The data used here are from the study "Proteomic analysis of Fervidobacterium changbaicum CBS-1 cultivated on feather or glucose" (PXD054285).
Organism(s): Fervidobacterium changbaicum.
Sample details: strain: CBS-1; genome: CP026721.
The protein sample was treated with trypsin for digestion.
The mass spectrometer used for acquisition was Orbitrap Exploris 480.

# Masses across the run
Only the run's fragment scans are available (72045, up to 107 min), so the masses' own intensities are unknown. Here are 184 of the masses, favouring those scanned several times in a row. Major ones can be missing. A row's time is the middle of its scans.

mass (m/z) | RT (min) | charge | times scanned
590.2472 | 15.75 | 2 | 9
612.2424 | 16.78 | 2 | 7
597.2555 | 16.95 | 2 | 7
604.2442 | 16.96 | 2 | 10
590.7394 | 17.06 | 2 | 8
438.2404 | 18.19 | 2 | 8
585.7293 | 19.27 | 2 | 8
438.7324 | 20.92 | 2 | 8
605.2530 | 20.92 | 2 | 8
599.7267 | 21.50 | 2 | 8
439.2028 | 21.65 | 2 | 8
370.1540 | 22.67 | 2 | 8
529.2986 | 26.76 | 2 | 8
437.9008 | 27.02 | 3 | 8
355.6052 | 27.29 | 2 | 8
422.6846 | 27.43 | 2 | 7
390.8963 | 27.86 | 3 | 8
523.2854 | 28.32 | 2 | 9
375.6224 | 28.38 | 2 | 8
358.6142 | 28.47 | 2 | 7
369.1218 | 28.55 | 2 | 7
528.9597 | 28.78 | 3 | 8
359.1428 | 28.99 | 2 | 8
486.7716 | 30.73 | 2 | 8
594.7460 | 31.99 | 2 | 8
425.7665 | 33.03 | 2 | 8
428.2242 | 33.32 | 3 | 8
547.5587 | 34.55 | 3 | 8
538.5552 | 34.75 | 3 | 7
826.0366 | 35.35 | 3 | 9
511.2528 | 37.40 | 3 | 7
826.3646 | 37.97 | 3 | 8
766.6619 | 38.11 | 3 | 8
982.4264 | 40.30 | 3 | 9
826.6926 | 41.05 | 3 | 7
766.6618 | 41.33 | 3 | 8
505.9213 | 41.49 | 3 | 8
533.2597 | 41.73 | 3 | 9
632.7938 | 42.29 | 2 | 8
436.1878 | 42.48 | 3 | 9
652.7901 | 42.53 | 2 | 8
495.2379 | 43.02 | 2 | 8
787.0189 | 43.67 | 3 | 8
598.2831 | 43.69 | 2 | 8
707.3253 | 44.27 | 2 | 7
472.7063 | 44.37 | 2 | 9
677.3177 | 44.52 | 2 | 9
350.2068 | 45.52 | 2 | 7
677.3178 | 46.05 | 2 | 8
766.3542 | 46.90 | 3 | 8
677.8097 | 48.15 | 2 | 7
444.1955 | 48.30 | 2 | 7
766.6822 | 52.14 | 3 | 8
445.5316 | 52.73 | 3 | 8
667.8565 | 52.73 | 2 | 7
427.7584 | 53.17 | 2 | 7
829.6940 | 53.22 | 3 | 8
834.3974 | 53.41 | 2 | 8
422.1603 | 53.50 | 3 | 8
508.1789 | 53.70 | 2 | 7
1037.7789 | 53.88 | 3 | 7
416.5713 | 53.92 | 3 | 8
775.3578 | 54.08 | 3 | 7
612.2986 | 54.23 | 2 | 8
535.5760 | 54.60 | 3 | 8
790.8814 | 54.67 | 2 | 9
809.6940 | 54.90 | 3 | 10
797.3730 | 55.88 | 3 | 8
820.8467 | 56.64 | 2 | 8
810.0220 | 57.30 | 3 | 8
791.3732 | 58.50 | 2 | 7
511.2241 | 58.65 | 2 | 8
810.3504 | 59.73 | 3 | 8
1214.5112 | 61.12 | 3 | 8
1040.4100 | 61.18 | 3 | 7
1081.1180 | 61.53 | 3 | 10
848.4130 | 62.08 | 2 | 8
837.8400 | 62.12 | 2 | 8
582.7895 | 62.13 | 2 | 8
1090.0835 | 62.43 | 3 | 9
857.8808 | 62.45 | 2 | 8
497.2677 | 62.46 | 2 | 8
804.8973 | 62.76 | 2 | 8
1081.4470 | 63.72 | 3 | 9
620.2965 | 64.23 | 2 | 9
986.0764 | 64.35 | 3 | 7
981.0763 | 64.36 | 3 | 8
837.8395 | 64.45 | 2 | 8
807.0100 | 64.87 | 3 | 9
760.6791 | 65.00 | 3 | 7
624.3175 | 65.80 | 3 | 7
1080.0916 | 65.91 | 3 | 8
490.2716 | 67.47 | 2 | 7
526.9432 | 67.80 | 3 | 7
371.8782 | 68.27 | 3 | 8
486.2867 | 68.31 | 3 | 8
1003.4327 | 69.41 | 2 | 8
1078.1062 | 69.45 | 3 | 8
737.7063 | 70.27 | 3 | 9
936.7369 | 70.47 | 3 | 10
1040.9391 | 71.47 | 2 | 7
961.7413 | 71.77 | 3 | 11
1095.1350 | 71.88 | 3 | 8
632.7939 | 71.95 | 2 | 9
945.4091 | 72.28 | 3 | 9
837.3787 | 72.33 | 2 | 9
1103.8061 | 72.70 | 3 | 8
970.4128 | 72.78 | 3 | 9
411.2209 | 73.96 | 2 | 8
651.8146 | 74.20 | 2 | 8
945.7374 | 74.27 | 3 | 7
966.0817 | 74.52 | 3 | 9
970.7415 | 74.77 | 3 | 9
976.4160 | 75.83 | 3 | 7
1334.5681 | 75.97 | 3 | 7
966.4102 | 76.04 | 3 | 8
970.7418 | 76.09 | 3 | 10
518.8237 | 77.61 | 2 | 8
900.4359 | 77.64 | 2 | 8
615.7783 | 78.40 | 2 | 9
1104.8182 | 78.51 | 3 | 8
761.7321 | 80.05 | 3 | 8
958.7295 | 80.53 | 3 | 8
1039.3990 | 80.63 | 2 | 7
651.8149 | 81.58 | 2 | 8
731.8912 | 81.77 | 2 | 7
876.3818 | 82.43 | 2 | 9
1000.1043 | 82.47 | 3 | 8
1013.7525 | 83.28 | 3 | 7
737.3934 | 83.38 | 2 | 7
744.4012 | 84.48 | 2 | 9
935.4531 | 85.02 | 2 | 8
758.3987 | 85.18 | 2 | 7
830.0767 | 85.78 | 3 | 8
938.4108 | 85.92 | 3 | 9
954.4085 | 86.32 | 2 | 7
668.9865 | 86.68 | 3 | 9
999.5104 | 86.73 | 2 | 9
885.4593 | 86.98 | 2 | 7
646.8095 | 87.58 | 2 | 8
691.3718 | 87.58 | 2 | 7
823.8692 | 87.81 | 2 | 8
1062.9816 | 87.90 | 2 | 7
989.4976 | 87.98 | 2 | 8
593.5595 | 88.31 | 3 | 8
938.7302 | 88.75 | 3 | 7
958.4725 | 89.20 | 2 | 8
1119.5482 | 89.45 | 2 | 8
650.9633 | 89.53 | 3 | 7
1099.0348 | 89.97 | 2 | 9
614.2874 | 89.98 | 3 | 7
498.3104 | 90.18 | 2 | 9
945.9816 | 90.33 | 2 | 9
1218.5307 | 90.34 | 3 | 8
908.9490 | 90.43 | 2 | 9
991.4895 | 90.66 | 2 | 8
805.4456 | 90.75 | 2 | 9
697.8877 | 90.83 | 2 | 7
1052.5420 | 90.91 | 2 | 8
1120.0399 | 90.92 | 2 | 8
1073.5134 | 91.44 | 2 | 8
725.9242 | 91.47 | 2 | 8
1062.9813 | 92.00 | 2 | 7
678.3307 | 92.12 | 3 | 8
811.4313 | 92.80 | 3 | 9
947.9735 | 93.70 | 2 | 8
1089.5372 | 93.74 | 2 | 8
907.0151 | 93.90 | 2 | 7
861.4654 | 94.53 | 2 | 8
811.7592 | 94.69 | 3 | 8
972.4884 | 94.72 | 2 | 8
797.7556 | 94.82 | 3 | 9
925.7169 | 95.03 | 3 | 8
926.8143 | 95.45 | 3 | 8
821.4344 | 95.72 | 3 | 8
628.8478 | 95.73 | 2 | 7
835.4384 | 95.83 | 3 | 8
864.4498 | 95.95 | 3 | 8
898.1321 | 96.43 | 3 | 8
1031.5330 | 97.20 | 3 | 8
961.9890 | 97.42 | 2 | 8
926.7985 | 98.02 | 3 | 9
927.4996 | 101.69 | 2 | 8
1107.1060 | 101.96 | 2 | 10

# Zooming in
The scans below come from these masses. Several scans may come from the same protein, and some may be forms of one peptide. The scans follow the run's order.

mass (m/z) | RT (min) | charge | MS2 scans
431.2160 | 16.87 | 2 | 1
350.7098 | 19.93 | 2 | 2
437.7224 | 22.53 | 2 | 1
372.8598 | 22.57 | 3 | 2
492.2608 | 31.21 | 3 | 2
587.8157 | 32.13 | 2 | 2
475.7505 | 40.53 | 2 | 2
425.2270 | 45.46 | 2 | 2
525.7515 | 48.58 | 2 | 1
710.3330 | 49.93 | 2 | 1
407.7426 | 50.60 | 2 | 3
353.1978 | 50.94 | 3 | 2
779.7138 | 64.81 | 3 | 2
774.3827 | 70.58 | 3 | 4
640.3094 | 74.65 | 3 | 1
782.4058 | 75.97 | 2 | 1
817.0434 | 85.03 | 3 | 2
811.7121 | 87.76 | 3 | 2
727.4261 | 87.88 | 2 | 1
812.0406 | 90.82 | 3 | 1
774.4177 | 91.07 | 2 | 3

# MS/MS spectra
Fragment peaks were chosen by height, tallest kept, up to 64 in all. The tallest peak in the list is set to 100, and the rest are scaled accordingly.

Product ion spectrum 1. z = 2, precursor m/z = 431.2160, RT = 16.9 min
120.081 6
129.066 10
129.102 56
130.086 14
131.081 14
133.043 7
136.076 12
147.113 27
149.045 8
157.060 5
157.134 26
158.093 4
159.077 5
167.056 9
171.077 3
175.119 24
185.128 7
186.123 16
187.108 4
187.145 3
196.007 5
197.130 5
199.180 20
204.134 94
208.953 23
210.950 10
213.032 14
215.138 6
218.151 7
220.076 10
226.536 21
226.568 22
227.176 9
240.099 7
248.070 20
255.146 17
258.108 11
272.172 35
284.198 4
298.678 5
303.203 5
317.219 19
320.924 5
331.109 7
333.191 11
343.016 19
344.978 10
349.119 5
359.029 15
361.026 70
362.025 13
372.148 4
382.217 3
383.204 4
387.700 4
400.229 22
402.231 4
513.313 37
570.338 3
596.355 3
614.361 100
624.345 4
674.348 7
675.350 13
Best match: SC(cam)TLQPR - 99%
From: 4Fe-4S dicluster domain-containing protein (CBS1_01710, A0ABX5QQC3)
What each peak is: {"175.119": "y1", "272.172": "y2", "400.229": "y3", "513.313": "y4", "614.361": "y5", "387.700": "y6++", "248.070": "b2", "349.119": "b3", "158.093": "y1-NH3", "255.146": "y2-NH3", "382.217": "y3-H2O", "383.204": "y3-NH3", "596.355": "y5-H2O", "298.678": "y5-H2O++", "331.109": "b3-H2O", "220.076": "a2", "133.043": "immonium C(cam)"}

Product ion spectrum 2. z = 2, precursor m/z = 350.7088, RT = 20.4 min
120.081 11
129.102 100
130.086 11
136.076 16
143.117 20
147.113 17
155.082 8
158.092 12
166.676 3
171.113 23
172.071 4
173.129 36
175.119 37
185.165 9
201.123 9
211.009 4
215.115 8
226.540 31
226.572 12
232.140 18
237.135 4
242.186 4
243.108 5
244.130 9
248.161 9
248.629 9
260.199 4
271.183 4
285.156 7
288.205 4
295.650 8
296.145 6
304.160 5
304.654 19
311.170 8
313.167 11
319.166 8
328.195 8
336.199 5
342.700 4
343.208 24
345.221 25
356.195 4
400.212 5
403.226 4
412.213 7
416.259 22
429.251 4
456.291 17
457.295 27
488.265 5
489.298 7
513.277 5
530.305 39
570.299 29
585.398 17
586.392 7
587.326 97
Best match: LGNALGR - 99%
From: Phosphoglucosamine mutase (glmM, A0ABX5QRN7)
What each peak is: {"175.119": "y1", "232.140": "y2", "345.221": "y3", "416.259": "y4", "530.305": "y5", "587.326": "y6", "171.113": "b2", "285.156": "b3", "356.195": "b4", "158.092": "y1-NH3", "215.115": "y2-NH3", "328.195": "y3-NH3", "513.277": "y5-NH3", "570.299": "y6-NH3", "143.117": "a2", "172.071": "GN internal", "243.108": "GNA internal"}

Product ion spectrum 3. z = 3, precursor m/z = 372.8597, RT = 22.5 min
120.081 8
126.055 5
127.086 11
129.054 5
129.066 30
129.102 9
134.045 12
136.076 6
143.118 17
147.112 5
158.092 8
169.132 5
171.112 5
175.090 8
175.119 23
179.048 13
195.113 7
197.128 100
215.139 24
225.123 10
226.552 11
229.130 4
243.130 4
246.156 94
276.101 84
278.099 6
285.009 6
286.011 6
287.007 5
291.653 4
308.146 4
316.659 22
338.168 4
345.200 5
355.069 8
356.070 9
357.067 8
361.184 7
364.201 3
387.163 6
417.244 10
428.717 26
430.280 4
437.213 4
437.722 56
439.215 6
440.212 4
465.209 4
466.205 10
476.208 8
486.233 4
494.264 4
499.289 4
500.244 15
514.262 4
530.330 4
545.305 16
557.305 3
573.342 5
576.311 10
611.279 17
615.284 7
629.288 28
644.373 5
Best match: EIEIRDDAR - 99%
From: 4Fe-4S dicluster domain-containing protein (CBS1_01710, A0ABX5QQC3)
What each peak is: {"175.119": "y1", "246.156": "y2", "361.184": "y3", "476.208": "y4", "316.659": "y5++", "437.722": "y7++", "494.264": "y8++", "158.092": "y1-NH3", "229.130": "y2-NH3", "615.284": "y5-NH3", "308.146": "y5-NH3++", "428.717": "y7-H2O++", "225.123": "b2-H2O", "215.139": "a2", "387.163": "RDD internal", "500.244": "IRDD internal", "514.262": "EIRD internal"}

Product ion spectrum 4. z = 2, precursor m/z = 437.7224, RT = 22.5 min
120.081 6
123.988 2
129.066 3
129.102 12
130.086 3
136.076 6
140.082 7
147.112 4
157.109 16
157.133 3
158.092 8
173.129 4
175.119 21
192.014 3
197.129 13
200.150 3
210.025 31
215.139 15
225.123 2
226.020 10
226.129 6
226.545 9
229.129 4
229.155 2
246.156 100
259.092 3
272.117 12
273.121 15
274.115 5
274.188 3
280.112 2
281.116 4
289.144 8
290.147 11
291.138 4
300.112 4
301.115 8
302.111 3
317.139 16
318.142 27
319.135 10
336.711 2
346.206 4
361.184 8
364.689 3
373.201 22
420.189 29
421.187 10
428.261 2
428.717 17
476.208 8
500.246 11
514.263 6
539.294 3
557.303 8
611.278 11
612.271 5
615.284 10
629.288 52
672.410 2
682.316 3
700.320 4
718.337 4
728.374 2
Relative to scan 3, this peptide measures about 242.13 Da lighter. The peaks in common include scan 3's y1, y2, y3 and y4. Moved by the same mass, divided by the ion's charge: scan 3's y8++ to 373.201 (y6++ here).
Best match: EIRDDAR - 99%
From: 4Fe-4S dicluster domain-containing protein (CBS1_01710, A0ABX5QQC3)
What each peak is: {"175.119": "y1", "246.156": "y2", "361.184": "y3", "476.208": "y4", "373.201": "y6++", "514.263": "b4", "629.288": "b5", "700.320": "b6", "157.109": "y1-H2O", "158.092": "y1-NH3", "229.129": "y2-NH3", "615.284": "y5-NH3", "728.374": "y6-NH3", "364.689": "y6-NH3++", "225.123": "b2-H2O", "611.278": "b5-H2O", "682.316": "b6-H2O", "215.139": "a2", "428.717": "parent-H2O++", "500.246": "IRDD internal"}

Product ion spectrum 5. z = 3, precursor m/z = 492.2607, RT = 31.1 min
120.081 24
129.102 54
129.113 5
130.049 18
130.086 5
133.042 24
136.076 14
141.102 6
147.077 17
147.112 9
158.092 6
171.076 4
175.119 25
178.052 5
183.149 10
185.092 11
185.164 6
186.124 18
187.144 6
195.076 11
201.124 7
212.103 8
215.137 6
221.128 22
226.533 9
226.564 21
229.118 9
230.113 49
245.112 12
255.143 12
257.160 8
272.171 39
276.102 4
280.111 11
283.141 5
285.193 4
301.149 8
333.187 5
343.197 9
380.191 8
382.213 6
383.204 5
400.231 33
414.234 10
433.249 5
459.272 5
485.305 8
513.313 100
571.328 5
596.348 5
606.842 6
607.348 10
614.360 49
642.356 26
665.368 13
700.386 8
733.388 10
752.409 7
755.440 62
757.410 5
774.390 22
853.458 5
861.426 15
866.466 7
Against scan 1, the neutral mass is about 613.34 Da heavier. Recurring here: that scan's y1, y2 and y3. Moved by the same mass: scan 1's b2 to 861.426 (b8 here).
Best match: GKDIVTSC(cam)TLQPR - 99%
From: 4Fe-4S dicluster domain-containing protein (CBS1_01710, A0ABX5QQC3)
What each peak is: {"175.119": "y1", "272.171": "y2", "400.231": "y3", "774.390": "y6", "186.124": "b2", "301.149": "b3", "414.234": "b4", "513.313": "b5", "257.160": "b5++", "614.360": "b6", "861.426": "b8", "158.092": "y1-NH3", "255.143": "y2-NH3", "383.204": "y3-NH3", "283.141": "b3-H2O", "596.348": "b6-H2O", "485.305": "a5", "343.197": "TLQ internal", "129.113": "immonium R", "133.042": "immonium C(cam)"}

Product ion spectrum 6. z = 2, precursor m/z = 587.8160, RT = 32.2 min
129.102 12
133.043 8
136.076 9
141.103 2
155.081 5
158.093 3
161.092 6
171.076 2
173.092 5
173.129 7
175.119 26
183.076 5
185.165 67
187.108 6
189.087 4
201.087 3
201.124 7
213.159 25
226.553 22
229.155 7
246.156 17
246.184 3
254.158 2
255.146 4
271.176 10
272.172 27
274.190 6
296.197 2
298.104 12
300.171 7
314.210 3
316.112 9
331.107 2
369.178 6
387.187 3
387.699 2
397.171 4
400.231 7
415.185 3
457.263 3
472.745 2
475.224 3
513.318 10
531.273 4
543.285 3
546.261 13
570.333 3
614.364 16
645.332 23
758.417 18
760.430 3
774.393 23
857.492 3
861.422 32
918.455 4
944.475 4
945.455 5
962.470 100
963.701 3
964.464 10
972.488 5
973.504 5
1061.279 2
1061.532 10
Against scan 5, this peptide measures about 300.14 Da lighter. The peaks in common include scan 5's y1, y2, y3 and y6. Shifted by that mass: that scan's b6 to 314.210 (b3 here).
Best match: IVTSC(cam)TLQPR - 99%
From: 4Fe-4S dicluster domain-containing protein (CBS1_01710, A0ABX5QQC3)
What each peak is: {"175.119": "y1", "272.172": "y2", "400.231": "y3", "513.318": "y4", "614.364": "y5", "774.393": "y6", "387.699": "y6++", "861.422": "y7", "962.470": "y8", "1061.532": "y9", "531.273": "y9++", "213.159": "b2", "314.210": "b3", "158.093": "y1-NH3", "255.146": "y2-NH3", "945.455": "y8-NH3", "296.197": "b3-H2O", "185.165": "a2", "161.092": "TS-CO internal", "171.076": "TS-H2O internal", "173.129": "VT-CO internal", "189.087": "TS internal", "201.124": "VT internal", "133.043": "immonium C(cam)"}

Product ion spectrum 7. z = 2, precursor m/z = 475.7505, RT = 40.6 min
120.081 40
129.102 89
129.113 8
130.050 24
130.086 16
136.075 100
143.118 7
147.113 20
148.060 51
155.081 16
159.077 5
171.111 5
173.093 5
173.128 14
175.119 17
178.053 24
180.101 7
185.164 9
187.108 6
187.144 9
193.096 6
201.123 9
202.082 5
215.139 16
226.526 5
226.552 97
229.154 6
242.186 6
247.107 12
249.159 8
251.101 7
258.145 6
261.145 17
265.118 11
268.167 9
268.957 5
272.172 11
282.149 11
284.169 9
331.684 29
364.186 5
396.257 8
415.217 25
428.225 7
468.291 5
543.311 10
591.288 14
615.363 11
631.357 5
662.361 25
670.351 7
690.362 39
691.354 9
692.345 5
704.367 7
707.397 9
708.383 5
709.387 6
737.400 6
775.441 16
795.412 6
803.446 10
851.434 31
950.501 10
Best match: VGDRYVLE - 98%
From: Phosphoglucosamine mutase (glmM, A0ABX5QRN7)
What each peak is: {"148.060": "y1", "261.145": "y2", "851.434": "y7", "428.225": "b4", "591.288": "b5", "690.362": "b6", "803.446": "b7", "130.050": "y1-H2O", "662.361": "y5-NH3", "331.684": "y5-NH3++", "129.102": "a2", "950.501": "parent", "129.113": "immonium R", "136.075": "immonium Y"}

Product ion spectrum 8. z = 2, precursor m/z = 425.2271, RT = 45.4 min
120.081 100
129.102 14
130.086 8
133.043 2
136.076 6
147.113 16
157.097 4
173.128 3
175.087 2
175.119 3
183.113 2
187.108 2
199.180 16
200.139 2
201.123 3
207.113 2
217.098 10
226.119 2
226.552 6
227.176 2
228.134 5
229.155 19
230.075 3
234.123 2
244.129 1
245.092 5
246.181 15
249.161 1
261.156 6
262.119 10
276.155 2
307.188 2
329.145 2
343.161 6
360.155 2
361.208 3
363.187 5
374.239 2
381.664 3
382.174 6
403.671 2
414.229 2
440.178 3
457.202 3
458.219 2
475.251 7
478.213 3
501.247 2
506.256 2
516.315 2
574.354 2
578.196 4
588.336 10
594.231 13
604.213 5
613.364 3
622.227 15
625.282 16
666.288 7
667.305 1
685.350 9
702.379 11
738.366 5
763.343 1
Best match: FNLNDVK - 99%
From: ABC transporter substrate-binding protein (CBS1_09685, A0ABX5QUI4)
What each peak is: {"147.113": "y1", "246.181": "y2", "361.208": "y3", "475.251": "y4", "588.336": "y5", "702.379": "y6", "262.119": "b2", "129.102": "y1-H2O", "130.086": "y1-NH3", "229.155": "y2-NH3", "685.350": "y6-NH3", "245.092": "b2-NH3", "234.123": "a2", "200.139": "NL-CO internal", "228.134": "NL internal", "230.075": "ND internal", "329.145": "NDV internal", "343.161": "LND internal", "457.202": "NLND internal", "120.081": "immonium F"}

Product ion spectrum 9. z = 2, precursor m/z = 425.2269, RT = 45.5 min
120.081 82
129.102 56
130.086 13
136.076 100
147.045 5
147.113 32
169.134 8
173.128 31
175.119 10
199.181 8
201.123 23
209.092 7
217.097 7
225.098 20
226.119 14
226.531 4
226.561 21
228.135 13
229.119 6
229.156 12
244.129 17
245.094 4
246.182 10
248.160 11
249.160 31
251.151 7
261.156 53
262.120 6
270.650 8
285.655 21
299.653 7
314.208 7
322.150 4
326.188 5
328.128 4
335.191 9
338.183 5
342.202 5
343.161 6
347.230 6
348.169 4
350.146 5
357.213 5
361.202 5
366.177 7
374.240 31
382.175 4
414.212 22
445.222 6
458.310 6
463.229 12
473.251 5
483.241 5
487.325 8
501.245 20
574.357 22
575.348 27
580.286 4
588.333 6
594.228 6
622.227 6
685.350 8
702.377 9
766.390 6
Same precursor as scan 8 and at about the same time. Shared peaks include scan 8's b2, y1, y2, y3, y5 and y6.
Best match: FNLNDVK - 95%
From: ABC transporter substrate-binding protein (CBS1_09685, A0ABX5QUI4)
What each peak is: {"147.113": "y1", "246.182": "y2", "361.202": "y3", "588.333": "y5", "702.377": "y6", "262.120": "b2", "129.102": "y1-H2O", "130.086": "y1-NH3", "229.156": "y2-NH3", "685.350": "y6-NH3", "245.094": "b2-NH3", "120.081": "immonium F"}
Probable co-eluting peptide: YIHSPVSIINK [z=3] - y2 261.156, y3 374.240, b3 414.212, y4 487.325, b4 501.245, y5 574.357

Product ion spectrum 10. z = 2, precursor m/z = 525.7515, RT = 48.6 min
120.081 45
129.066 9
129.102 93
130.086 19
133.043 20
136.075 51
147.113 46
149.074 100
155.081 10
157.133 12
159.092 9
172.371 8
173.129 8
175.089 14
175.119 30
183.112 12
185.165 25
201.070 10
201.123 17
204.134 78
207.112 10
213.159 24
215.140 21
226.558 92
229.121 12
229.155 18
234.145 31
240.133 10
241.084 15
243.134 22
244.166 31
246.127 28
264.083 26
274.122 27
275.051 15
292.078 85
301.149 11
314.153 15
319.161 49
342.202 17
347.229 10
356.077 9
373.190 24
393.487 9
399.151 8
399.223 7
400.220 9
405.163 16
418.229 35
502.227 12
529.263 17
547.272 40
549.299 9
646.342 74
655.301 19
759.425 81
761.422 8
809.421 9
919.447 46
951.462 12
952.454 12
Best match: MC(cam)LVEVDGK - 99%
From: 4Fe-4S dicluster domain-containing protein (CBS1_01710, A0ABX5QQC3)
What each peak is: {"147.113": "y1", "204.134": "y2", "319.161": "y3", "418.229": "y4", "547.272": "y5", "646.342": "y6", "759.425": "y7", "919.447": "y8", "292.078": "b2", "405.163": "b3", "129.102": "y1-H2O", "130.086": "y1-NH3", "301.149": "y3-H2O", "400.220": "y4-H2O", "529.263": "y5-H2O", "264.083": "a2", "342.202": "LVE internal", "373.190": "C(cam)LV internal", "133.043": "immonium C(cam)"}

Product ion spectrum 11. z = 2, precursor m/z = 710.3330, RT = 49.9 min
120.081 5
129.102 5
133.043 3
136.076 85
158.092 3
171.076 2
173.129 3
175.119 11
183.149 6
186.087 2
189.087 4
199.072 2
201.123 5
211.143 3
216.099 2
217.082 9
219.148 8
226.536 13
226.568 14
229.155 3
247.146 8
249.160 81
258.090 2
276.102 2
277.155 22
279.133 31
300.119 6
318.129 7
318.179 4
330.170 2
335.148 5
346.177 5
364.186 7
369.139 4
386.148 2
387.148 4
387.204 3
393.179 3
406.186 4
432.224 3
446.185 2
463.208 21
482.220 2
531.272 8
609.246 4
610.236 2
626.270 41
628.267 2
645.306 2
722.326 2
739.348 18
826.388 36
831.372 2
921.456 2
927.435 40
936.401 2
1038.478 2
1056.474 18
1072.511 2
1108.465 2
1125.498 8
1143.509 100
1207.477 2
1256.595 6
Best match: YLSETSIYGAC(cam)R - 99%
From: 4Fe-4S dicluster domain-containing protein (CBS1_01710, A0ABX5QQC3)
What each peak is: {"175.119": "y1", "335.148": "y2", "406.186": "y3", "463.208": "y4", "626.270": "y5", "739.348": "y6", "826.388": "y7", "927.435": "y8", "1056.474": "y9", "1143.509": "y10", "1256.595": "y11", "277.155": "b2", "364.186": "b3", "158.092": "y1-NH3", "446.185": "y4-NH3", "609.246": "y5-NH3", "722.326": "y6-NH3", "1125.498": "y10-H2O", "346.177": "b3-H2O", "249.160": "a2", "171.076": "TS-H2O internal", "173.129": "LS-CO internal", "189.087": "TS internal", "199.072": "SE-H2O internal", "201.123": "LS internal", "217.082": "SE internal", "300.119": "SET-H2O internal", "318.129": "SET internal", "133.043": "immonium C(cam)", "136.076": "immonium Y"}

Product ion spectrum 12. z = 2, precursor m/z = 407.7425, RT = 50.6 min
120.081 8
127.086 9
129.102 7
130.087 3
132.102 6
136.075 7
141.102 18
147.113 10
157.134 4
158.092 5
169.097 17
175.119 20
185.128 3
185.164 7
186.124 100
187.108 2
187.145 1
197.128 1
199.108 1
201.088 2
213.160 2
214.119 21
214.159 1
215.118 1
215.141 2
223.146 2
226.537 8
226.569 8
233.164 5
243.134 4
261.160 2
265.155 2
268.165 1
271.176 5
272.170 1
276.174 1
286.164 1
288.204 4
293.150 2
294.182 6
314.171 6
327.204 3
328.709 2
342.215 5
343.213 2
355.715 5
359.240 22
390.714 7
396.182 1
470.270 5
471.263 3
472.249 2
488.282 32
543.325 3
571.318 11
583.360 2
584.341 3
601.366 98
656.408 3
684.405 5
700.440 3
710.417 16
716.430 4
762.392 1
Best match: NVLEALR - 99%
From: 4Fe-4S dicluster domain-containing protein (CBS1_01710, A0ABX5QQC3)
What each peak is: {"175.119": "y1", "288.204": "y2", "359.240": "y3", "488.282": "y4", "601.366": "y5", "700.440": "y6", "214.119": "b2", "327.204": "b3", "158.092": "y1-NH3", "271.176": "y2-NH3", "342.215": "y3-NH3", "470.270": "y4-H2O", "583.360": "y5-H2O", "584.341": "y5-NH3", "186.124": "a2", "157.134": "AL-CO internal", "185.128": "AL internal", "185.164": "VL-CO internal", "201.088": "EA internal", "213.160": "VL internal", "215.141": "LE-CO internal", "243.134": "LE internal", "314.171": "LEA internal"}

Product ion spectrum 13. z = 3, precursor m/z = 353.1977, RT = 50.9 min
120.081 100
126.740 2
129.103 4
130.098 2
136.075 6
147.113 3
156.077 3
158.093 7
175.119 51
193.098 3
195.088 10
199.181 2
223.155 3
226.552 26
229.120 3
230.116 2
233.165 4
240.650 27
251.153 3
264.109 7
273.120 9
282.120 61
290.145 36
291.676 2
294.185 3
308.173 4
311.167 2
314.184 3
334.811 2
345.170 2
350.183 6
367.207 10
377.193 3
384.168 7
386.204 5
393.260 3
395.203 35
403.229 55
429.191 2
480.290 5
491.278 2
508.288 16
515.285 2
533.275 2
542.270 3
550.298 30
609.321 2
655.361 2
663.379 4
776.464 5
Best match: SGHIIFLDR - 99%
From: Phosphoglucosamine mutase (glmM, A0ABX5QRN7)
What each peak is: {"175.119": "y1", "290.145": "y2", "403.229": "y3", "550.298": "y4", "663.379": "y5", "776.464": "y6", "282.120": "b3", "395.203": "b4", "508.288": "b5", "655.361": "b6", "158.093": "y1-NH3", "273.120": "y2-NH3", "386.204": "y3-NH3", "533.275": "y4-NH3", "264.109": "b3-H2O", "377.193": "b4-H2O", "367.207": "a4", "480.290": "a5", "195.088": "GH internal", "229.120": "LD internal", "308.173": "GHI internal", "120.081": "immonium F"}

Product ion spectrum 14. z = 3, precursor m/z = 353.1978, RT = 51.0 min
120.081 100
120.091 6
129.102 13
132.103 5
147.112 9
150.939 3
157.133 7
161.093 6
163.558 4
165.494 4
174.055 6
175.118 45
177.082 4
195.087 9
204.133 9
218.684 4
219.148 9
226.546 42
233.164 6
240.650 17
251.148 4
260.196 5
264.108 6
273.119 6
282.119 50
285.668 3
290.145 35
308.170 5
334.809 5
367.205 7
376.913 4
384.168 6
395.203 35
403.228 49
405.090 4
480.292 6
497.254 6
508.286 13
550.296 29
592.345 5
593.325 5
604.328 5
The same precursor as scan 13 and at about the same time. Recurring here: scan 13's b3, b4, b5, y1, y2, y3 and y4.
Best match: SGHIIFLDR - 99%
From: Phosphoglucosamine mutase (glmM, A0ABX5QRN7)
What each peak is: {"175.118": "y1", "290.145": "y2", "403.228": "y3", "550.296": "y4", "282.119": "b3", "395.203": "b4", "508.286": "b5", "273.119": "y2-NH3", "264.108": "b3-H2O", "367.205": "a4", "480.292": "a5", "195.087": "GH internal", "251.148": "HI internal", "308.170": "GHI internal", "120.081": "immonium F"}

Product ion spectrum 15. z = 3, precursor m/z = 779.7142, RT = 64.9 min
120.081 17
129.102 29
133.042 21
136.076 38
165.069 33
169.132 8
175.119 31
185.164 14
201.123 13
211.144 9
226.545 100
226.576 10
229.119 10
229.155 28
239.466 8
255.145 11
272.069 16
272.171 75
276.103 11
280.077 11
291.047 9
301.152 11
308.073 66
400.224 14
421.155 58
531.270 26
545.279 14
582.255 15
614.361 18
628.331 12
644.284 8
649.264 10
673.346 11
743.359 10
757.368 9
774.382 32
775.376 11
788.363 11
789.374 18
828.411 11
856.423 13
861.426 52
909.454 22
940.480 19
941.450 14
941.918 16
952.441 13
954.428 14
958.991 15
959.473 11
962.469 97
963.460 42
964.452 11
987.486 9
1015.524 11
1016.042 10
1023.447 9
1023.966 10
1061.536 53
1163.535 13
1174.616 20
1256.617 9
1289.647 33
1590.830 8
Compared with scan 5, this peptide measures about 862.36 Da heavier. Recurring here: scan 5's y1, y2, y3 and y6.
Best match: M(ox)C(cam)LVEVDGKDIVTSC(cam)TLQPR - 99%
From: 4Fe-4S dicluster domain-containing protein (CBS1_01710, A0ABX5QQC3)
What each peak is: {"175.119": "y1", "272.171": "y2", "400.224": "y3", "614.361": "y5", "774.382": "y6", "861.426": "y7", "962.469": "y8", "1061.536": "y9", "531.270": "y9++", "1174.616": "y10", "1289.647": "y11", "909.454": "y16++", "958.991": "y17++", "1015.524": "y18++", "308.073": "b2", "421.155": "b3", "649.264": "b5", "582.255": "b10++", "255.145": "y2-NH3", "757.368": "y6-NH3", "280.077": "a2", "201.123": "VT internal", "229.119": "VE internal", "301.152": "DGK internal", "133.042": "immonium C(cam)"}

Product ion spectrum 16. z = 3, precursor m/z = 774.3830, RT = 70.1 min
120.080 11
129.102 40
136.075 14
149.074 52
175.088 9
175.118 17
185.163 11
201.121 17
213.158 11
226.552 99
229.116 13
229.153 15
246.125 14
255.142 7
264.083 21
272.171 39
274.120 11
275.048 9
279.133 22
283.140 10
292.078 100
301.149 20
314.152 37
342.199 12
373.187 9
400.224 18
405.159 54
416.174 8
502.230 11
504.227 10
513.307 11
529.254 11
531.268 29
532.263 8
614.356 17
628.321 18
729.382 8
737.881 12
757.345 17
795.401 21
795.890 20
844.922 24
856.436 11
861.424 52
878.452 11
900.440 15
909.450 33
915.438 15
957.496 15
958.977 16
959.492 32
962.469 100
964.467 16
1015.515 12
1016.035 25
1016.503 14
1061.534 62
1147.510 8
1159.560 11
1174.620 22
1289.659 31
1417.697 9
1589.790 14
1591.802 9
Relative to scan 15, the neutral mass is about 15.99 Da lighter. Shared peaks include scan 15's y8, y9, y9++, y10, y11, y16++, y17++ and y18++. Shifted by that mass: that scan's b2 to 292.078, b3 to 405.159.
Best match: MC(cam)LVEVDGKDIVTSC(cam)TLQPR - 99%
From: 4Fe-4S dicluster domain-containing protein (CBS1_01710, A0ABX5QQC3)
What each peak is: {"175.118": "y1", "272.171": "y2", "400.224": "y3", "513.307": "y4", "614.356": "y5", "861.424": "y7", "962.469": "y8", "1061.534": "y9", "531.268": "y9++", "1174.620": "y10", "1289.659": "y11", "737.881": "y13++", "1589.790": "y14", "795.401": "y14++", "844.922": "y15++", "909.450": "y16++", "958.977": "y17++", "1015.515": "y18++", "292.078": "b2", "405.159": "b3", "504.227": "b4", "1147.510": "b10", "255.142": "y2-NH3", "729.382": "y13-NH3++", "900.440": "y16-H2O++", "264.083": "a2", "185.163": "LV-CO internal", "201.121": "VT internal", "213.158": "LV internal", "229.116": "VE internal", "246.125": "C(cam)L-CO internal", "274.120": "C(cam)L internal", "301.149": "DGK internal", "342.199": "LVE internal", "373.187": "C(cam)LV internal", "416.174": "DGKD internal", "502.230": "C(cam)LVE internal"}

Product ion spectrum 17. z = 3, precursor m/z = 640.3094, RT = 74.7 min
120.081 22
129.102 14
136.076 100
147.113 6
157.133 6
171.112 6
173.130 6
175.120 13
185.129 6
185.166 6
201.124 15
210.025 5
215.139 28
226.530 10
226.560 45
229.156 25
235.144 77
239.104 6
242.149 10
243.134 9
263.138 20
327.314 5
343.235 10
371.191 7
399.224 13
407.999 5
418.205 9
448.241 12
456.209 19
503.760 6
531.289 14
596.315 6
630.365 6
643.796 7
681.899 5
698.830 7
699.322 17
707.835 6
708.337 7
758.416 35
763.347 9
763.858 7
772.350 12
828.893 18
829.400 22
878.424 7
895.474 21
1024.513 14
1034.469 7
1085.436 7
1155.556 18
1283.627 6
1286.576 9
Best match: YVLEQMMEHGAVLGGER - 99%
From: Phosphoglucosamine mutase (glmM, A0ABX5QRN7)
What each peak is: {"175.120": "y1", "418.205": "y4", "531.289": "y5", "630.365": "y6", "758.416": "y8", "895.474": "y9", "448.241": "y9++", "1024.513": "y10", "1155.556": "y11", "1286.576": "y12", "643.796": "y12++", "707.835": "y13++", "772.350": "y14++", "828.893": "y15++", "878.424": "y16++", "263.138": "b2", "371.191": "y8-NH3++", "503.760": "y10-H2O++", "698.830": "y13-H2O++", "699.322": "y13-NH3++", "763.347": "y14-H2O++", "235.144": "a2", "171.112": "AV internal", "215.139": "LE-CO internal", "243.134": "LE internal", "136.076": "immonium Y", "708.337": "y13++ M+1", "829.400": "y15++ M+1"}

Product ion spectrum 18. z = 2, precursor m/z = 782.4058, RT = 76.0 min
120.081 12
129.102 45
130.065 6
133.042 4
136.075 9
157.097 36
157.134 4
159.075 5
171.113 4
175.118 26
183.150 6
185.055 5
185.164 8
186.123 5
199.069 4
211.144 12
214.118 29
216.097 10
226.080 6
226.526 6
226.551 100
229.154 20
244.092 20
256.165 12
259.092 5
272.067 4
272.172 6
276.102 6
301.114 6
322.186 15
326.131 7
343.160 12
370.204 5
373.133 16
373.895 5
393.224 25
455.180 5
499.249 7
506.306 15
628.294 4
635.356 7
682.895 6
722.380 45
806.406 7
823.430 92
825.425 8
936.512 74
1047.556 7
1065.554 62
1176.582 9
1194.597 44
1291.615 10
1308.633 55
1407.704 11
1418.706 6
Best match: GVVNEELTSEIAFR - 99%
From: Phosphoglucosamine mutase (glmM, A0ABX5QRN7)
What each peak is: {"175.118": "y1", "322.186": "y2", "393.224": "y3", "506.306": "y4", "722.380": "y6", "823.430": "y7", "936.512": "y8", "1065.554": "y9", "1194.597": "y10", "1308.633": "y11", "1407.704": "y12", "157.097": "b2", "256.165": "b3", "370.204": "b4", "499.249": "b5", "628.294": "b6", "806.406": "y7-NH3", "1176.582": "y10-H2O", "1291.615": "y11-NH3", "129.102": "a2", "186.123": "VN-CO internal", "214.118": "VN internal", "216.097": "NE-CO internal", "226.080": "NE-H2O internal", "244.092": "NE internal", "259.092": "EE internal", "343.160": "VNE internal", "373.133": "NEE internal", "120.081": "immonium F"}

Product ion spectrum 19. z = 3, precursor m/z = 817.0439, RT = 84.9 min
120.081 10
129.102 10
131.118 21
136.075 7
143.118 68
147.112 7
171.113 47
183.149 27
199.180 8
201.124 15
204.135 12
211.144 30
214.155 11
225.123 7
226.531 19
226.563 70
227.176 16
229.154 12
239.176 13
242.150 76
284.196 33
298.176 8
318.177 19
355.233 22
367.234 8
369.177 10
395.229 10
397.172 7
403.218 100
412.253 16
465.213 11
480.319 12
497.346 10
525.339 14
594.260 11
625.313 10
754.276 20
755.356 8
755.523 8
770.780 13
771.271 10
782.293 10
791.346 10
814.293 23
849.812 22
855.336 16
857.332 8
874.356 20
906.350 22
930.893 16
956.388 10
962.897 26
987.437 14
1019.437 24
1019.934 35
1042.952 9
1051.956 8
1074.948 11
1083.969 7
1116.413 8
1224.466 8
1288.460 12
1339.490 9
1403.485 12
Best match: GILQLLLASHDGDC(cam)TTC(cam)EM(ox)NGK - 99%
From: 4Fe-4S dicluster domain-containing protein (CBS1_01710, A0ABX5QQC3)
What each peak is: {"147.112": "y1", "204.135": "y2", "318.177": "y3", "465.213": "y4", "594.260": "y5", "855.336": "y7", "956.388": "y8", "1116.413": "y9", "1288.460": "y11", "1403.485": "y12", "770.780": "y13++", "814.293": "y14++", "849.812": "y15++", "906.350": "y16++", "962.897": "y17++", "1019.437": "y18++", "171.113": "b2", "284.196": "b3", "412.253": "b4", "525.339": "b5", "129.102": "y1-H2O", "1224.466": "y11-CH4SO", "1339.490": "y12-CH4SO", "782.293": "y14-CH4SO++", "874.356": "y16-CH4SO++", "930.893": "y17-CH4SO++", "987.437": "y18-CH4SO++", "1074.948": "y19-NH3++", "395.229": "b4-NH3", "143.118": "a2", "497.346": "a5", "355.233": "ILQ internal", "1019.934": "y18++ M+1"}

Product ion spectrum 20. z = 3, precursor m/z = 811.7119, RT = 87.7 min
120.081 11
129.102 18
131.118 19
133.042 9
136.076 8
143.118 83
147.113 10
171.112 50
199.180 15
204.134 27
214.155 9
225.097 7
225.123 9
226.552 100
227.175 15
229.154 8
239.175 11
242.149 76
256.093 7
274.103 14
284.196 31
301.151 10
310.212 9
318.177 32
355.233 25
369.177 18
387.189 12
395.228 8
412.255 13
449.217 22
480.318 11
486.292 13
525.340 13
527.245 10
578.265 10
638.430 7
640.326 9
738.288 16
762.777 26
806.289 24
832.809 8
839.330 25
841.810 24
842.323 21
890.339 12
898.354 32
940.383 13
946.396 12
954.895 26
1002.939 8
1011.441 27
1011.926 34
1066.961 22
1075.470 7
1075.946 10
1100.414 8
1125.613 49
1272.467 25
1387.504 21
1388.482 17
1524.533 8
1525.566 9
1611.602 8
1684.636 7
Against scan 19, this peptide measures about 16.00 Da lighter. The peaks in common include that scan's b2, b3, b4, b5, y1, y2 and y3. Moved by the same mass: scan 19's y4 to 449.217, y5 to 578.265, y7 to 839.330, y8 to 940.383, y9 to 1100.414.
Best match: GILQLLLASHDGDC(cam)TTC(cam)EMNGK - 99%
From: 4Fe-4S dicluster domain-containing protein (CBS1_01710, A0ABX5QQC3)
What each peak is: {"147.113": "y1", "204.134": "y2", "318.177": "y3", "449.217": "y4", "578.265": "y5", "738.288": "y6", "839.330": "y7", "940.383": "y8", "1100.414": "y9", "1272.467": "y11", "1387.504": "y12", "1524.533": "y13", "762.777": "y13++", "1611.602": "y14", "806.289": "y14++", "841.810": "y15++", "898.354": "y16++", "954.895": "y17++", "1011.441": "y18++", "1075.470": "y19++", "171.112": "b2", "284.196": "b3", "412.255": "b4", "525.340": "b5", "638.430": "b6", "129.102": "y1-H2O", "301.151": "y3-NH3", "832.809": "y15-H2O++", "946.396": "y17-NH3++", "1002.939": "y18-NH3++", "1066.961": "y19-NH3++", "395.228": "b4-NH3", "143.118": "a2", "199.180": "IL-CO internal", "214.155": "LQ-CO internal", "225.097": "SH internal", "227.175": "IL internal", "242.149": "LQ internal", "355.233": "ILQ internal", "133.042": "immonium C(cam)"}

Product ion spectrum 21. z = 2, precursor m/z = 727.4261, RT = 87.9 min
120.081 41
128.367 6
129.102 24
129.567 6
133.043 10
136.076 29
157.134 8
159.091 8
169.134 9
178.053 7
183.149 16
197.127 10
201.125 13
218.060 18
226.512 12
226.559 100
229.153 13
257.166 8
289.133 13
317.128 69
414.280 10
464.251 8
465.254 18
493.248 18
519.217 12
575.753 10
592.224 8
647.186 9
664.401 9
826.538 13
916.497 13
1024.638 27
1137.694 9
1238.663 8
Best match: C(cam)GVLPTPALAIITK - 85%
From: Phosphoglucosamine mutase (glmM, A0ABX5QRN7)
What each peak is: {"826.538": "y8", "1024.638": "y10", "218.060": "b2", "317.128": "b3", "129.102": "y1-H2O", "133.043": "a1", "289.133": "a3"}

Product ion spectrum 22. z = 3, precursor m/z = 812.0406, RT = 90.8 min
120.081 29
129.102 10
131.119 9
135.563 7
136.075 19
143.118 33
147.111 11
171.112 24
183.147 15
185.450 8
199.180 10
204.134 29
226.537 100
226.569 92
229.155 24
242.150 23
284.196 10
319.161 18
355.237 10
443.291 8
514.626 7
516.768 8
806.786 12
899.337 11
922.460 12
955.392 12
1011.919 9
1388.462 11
Relative to scan 20, the neutral mass is about 0.99 Da heavier. Recurring here: that scan's b2, b3, y1 and y2. Shifted by that mass, divided by the ion's charge: that scan's y3 to 319.161, y12 to 1388.462, y14++ to 806.786, y17++ to 955.392, y18++ to 1011.919.
Best match: GILQLLLASHDGDC(cam)TTC(cam)EMN(deam)GK - 90%
From: 4Fe-4S dicluster domain-containing protein (CBS1_01710, A0ABX5QQC3)
What each peak is: {"147.111": "y1", "204.134": "y2", "319.161": "y3", "1388.462": "y12", "806.786": "y14++", "955.392": "y17++", "1011.919": "y18++", "171.112": "b2", "284.196": "b3", "129.102": "y1-H2O", "143.118": "a2"}

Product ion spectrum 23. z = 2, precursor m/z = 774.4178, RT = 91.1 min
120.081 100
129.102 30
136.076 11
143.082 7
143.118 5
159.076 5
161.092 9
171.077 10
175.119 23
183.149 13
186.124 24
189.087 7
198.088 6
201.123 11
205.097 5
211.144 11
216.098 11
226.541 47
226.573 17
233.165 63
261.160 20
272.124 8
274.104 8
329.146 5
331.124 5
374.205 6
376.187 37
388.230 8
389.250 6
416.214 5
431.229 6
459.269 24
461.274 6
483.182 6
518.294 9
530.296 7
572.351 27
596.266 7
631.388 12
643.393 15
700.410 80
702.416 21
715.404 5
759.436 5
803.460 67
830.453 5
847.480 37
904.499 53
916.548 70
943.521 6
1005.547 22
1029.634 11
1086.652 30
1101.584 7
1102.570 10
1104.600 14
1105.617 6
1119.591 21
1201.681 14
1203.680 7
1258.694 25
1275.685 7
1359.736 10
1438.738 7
Best match: STTGDGLITALETIR - 99%
From: Phosphoglucosamine mutase (glmM, A0ABX5QRN7)
What each peak is: {"175.119": "y1", "389.250": "y3", "518.294": "y4", "702.416": "y6", "803.460": "y7", "916.548": "y8", "1029.634": "y9", "1086.652": "y10", "1201.681": "y11", "1258.694": "y12", "1359.736": "y13", "189.087": "b2", "171.077": "b2-H2O", "272.124": "b3-H2O", "329.146": "b4-H2O", "161.092": "a2", "274.104": "TGD internal", "331.124": "TGDG internal"}
Probable co-eluting peptide: FLDIGKPIYGVNTGFGALANVR [z=3] - b2 261.160, b3 376.187, y3 388.230, y4 459.269, y5 572.351, y6 643.393, y7 700.410, y8 847.480, y9 904.499, y10 1005.547, y11 1119.591, b11 1203.680, y13 1275.685, y14 1438.738

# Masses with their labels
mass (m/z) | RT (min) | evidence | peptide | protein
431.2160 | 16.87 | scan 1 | SC(cam)TLQPR | 4Fe-4S dicluster domain-containing protein (A0ABX5QQC3)
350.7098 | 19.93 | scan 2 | LGNALGR | glmM
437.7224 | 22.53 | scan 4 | EIRDDAR | 4Fe-4S dicluster domain-containing protein (A0ABX5QQC3)
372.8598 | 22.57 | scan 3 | EIEIRDDAR | 4Fe-4S dicluster domain-containing protein (A0ABX5QQC3)
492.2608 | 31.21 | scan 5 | GKDIVTSC(cam)TLQPR | 4Fe-4S dicluster domain-containing protein (A0ABX5QQC3)
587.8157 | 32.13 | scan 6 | IVTSC(cam)TLQPR | 4Fe-4S dicluster domain-containing protein (A0ABX5QQC3)
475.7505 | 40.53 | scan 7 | VGDRYVLE | glmM
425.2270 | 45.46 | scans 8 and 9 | FNLNDVK | ABC transporter substrate-binding protein (A0ABX5QUI4)
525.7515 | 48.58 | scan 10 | MC(cam)LVEVDGK | 4Fe-4S dicluster domain-containing protein (A0ABX5QQC3)
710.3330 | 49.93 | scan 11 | YLSETSIYGAC(cam)R | 4Fe-4S dicluster domain-containing protein (A0ABX5QQC3)
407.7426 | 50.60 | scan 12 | NVLEALR | 4Fe-4S dicluster domain-containing protein (A0ABX5QQC3)
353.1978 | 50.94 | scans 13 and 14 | SGHIIFLDR | glmM
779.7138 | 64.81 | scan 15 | M(ox)C(cam)LVEVDGKDIVTSC(cam)TLQPR | 4Fe-4S dicluster domain-containing protein (A0ABX5QQC3)
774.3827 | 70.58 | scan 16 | MC(cam)LVEVDGKDIVTSC(cam)TLQPR | 4Fe-4S dicluster domain-containing protein (A0ABX5QQC3)
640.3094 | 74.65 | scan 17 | YVLEQMMEHGAVLGGER | glmM
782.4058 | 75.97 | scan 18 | GVVNEELTSEIAFR | glmM
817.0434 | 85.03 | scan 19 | GILQLLLASHDGDC(cam)TTC(cam)EM(ox)NGK | 4Fe-4S dicluster domain-containing protein (A0ABX5QQC3)
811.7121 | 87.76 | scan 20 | GILQLLLASHDGDC(cam)TTC(cam)EMNGK | 4Fe-4S dicluster domain-containing protein (A0ABX5QQC3)
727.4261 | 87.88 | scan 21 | C(cam)GVLPTPALAIITK | glmM
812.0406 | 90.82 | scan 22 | GILQLLLASHDGDC(cam)TTC(cam)EMN(deam)GK | 4Fe-4S dicluster domain-containing protein (A0ABX5QQC3)
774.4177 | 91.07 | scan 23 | STTGDGLITALETIR | glmM

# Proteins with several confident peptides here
- Scans 1, 3, 4, 5, 6, 10, 11, 12, 15, 16, 19, 20 and 22: 10 peptides of 4Fe-4S dicluster domain-containing protein (CBS1_01710, A0ABX5QQC3). These scans cover residues 9-24, 35-66 and 84-105 of its 668 residues.
- Scans 2, 7, 13, 14, 17, 18, 21 and 23: 7 peptides of Phosphoglucosamine mutase (glmM, A0ABX5QRN7). These scans cover residues 11-31, 68-81 and 293-337 of its 434 residues.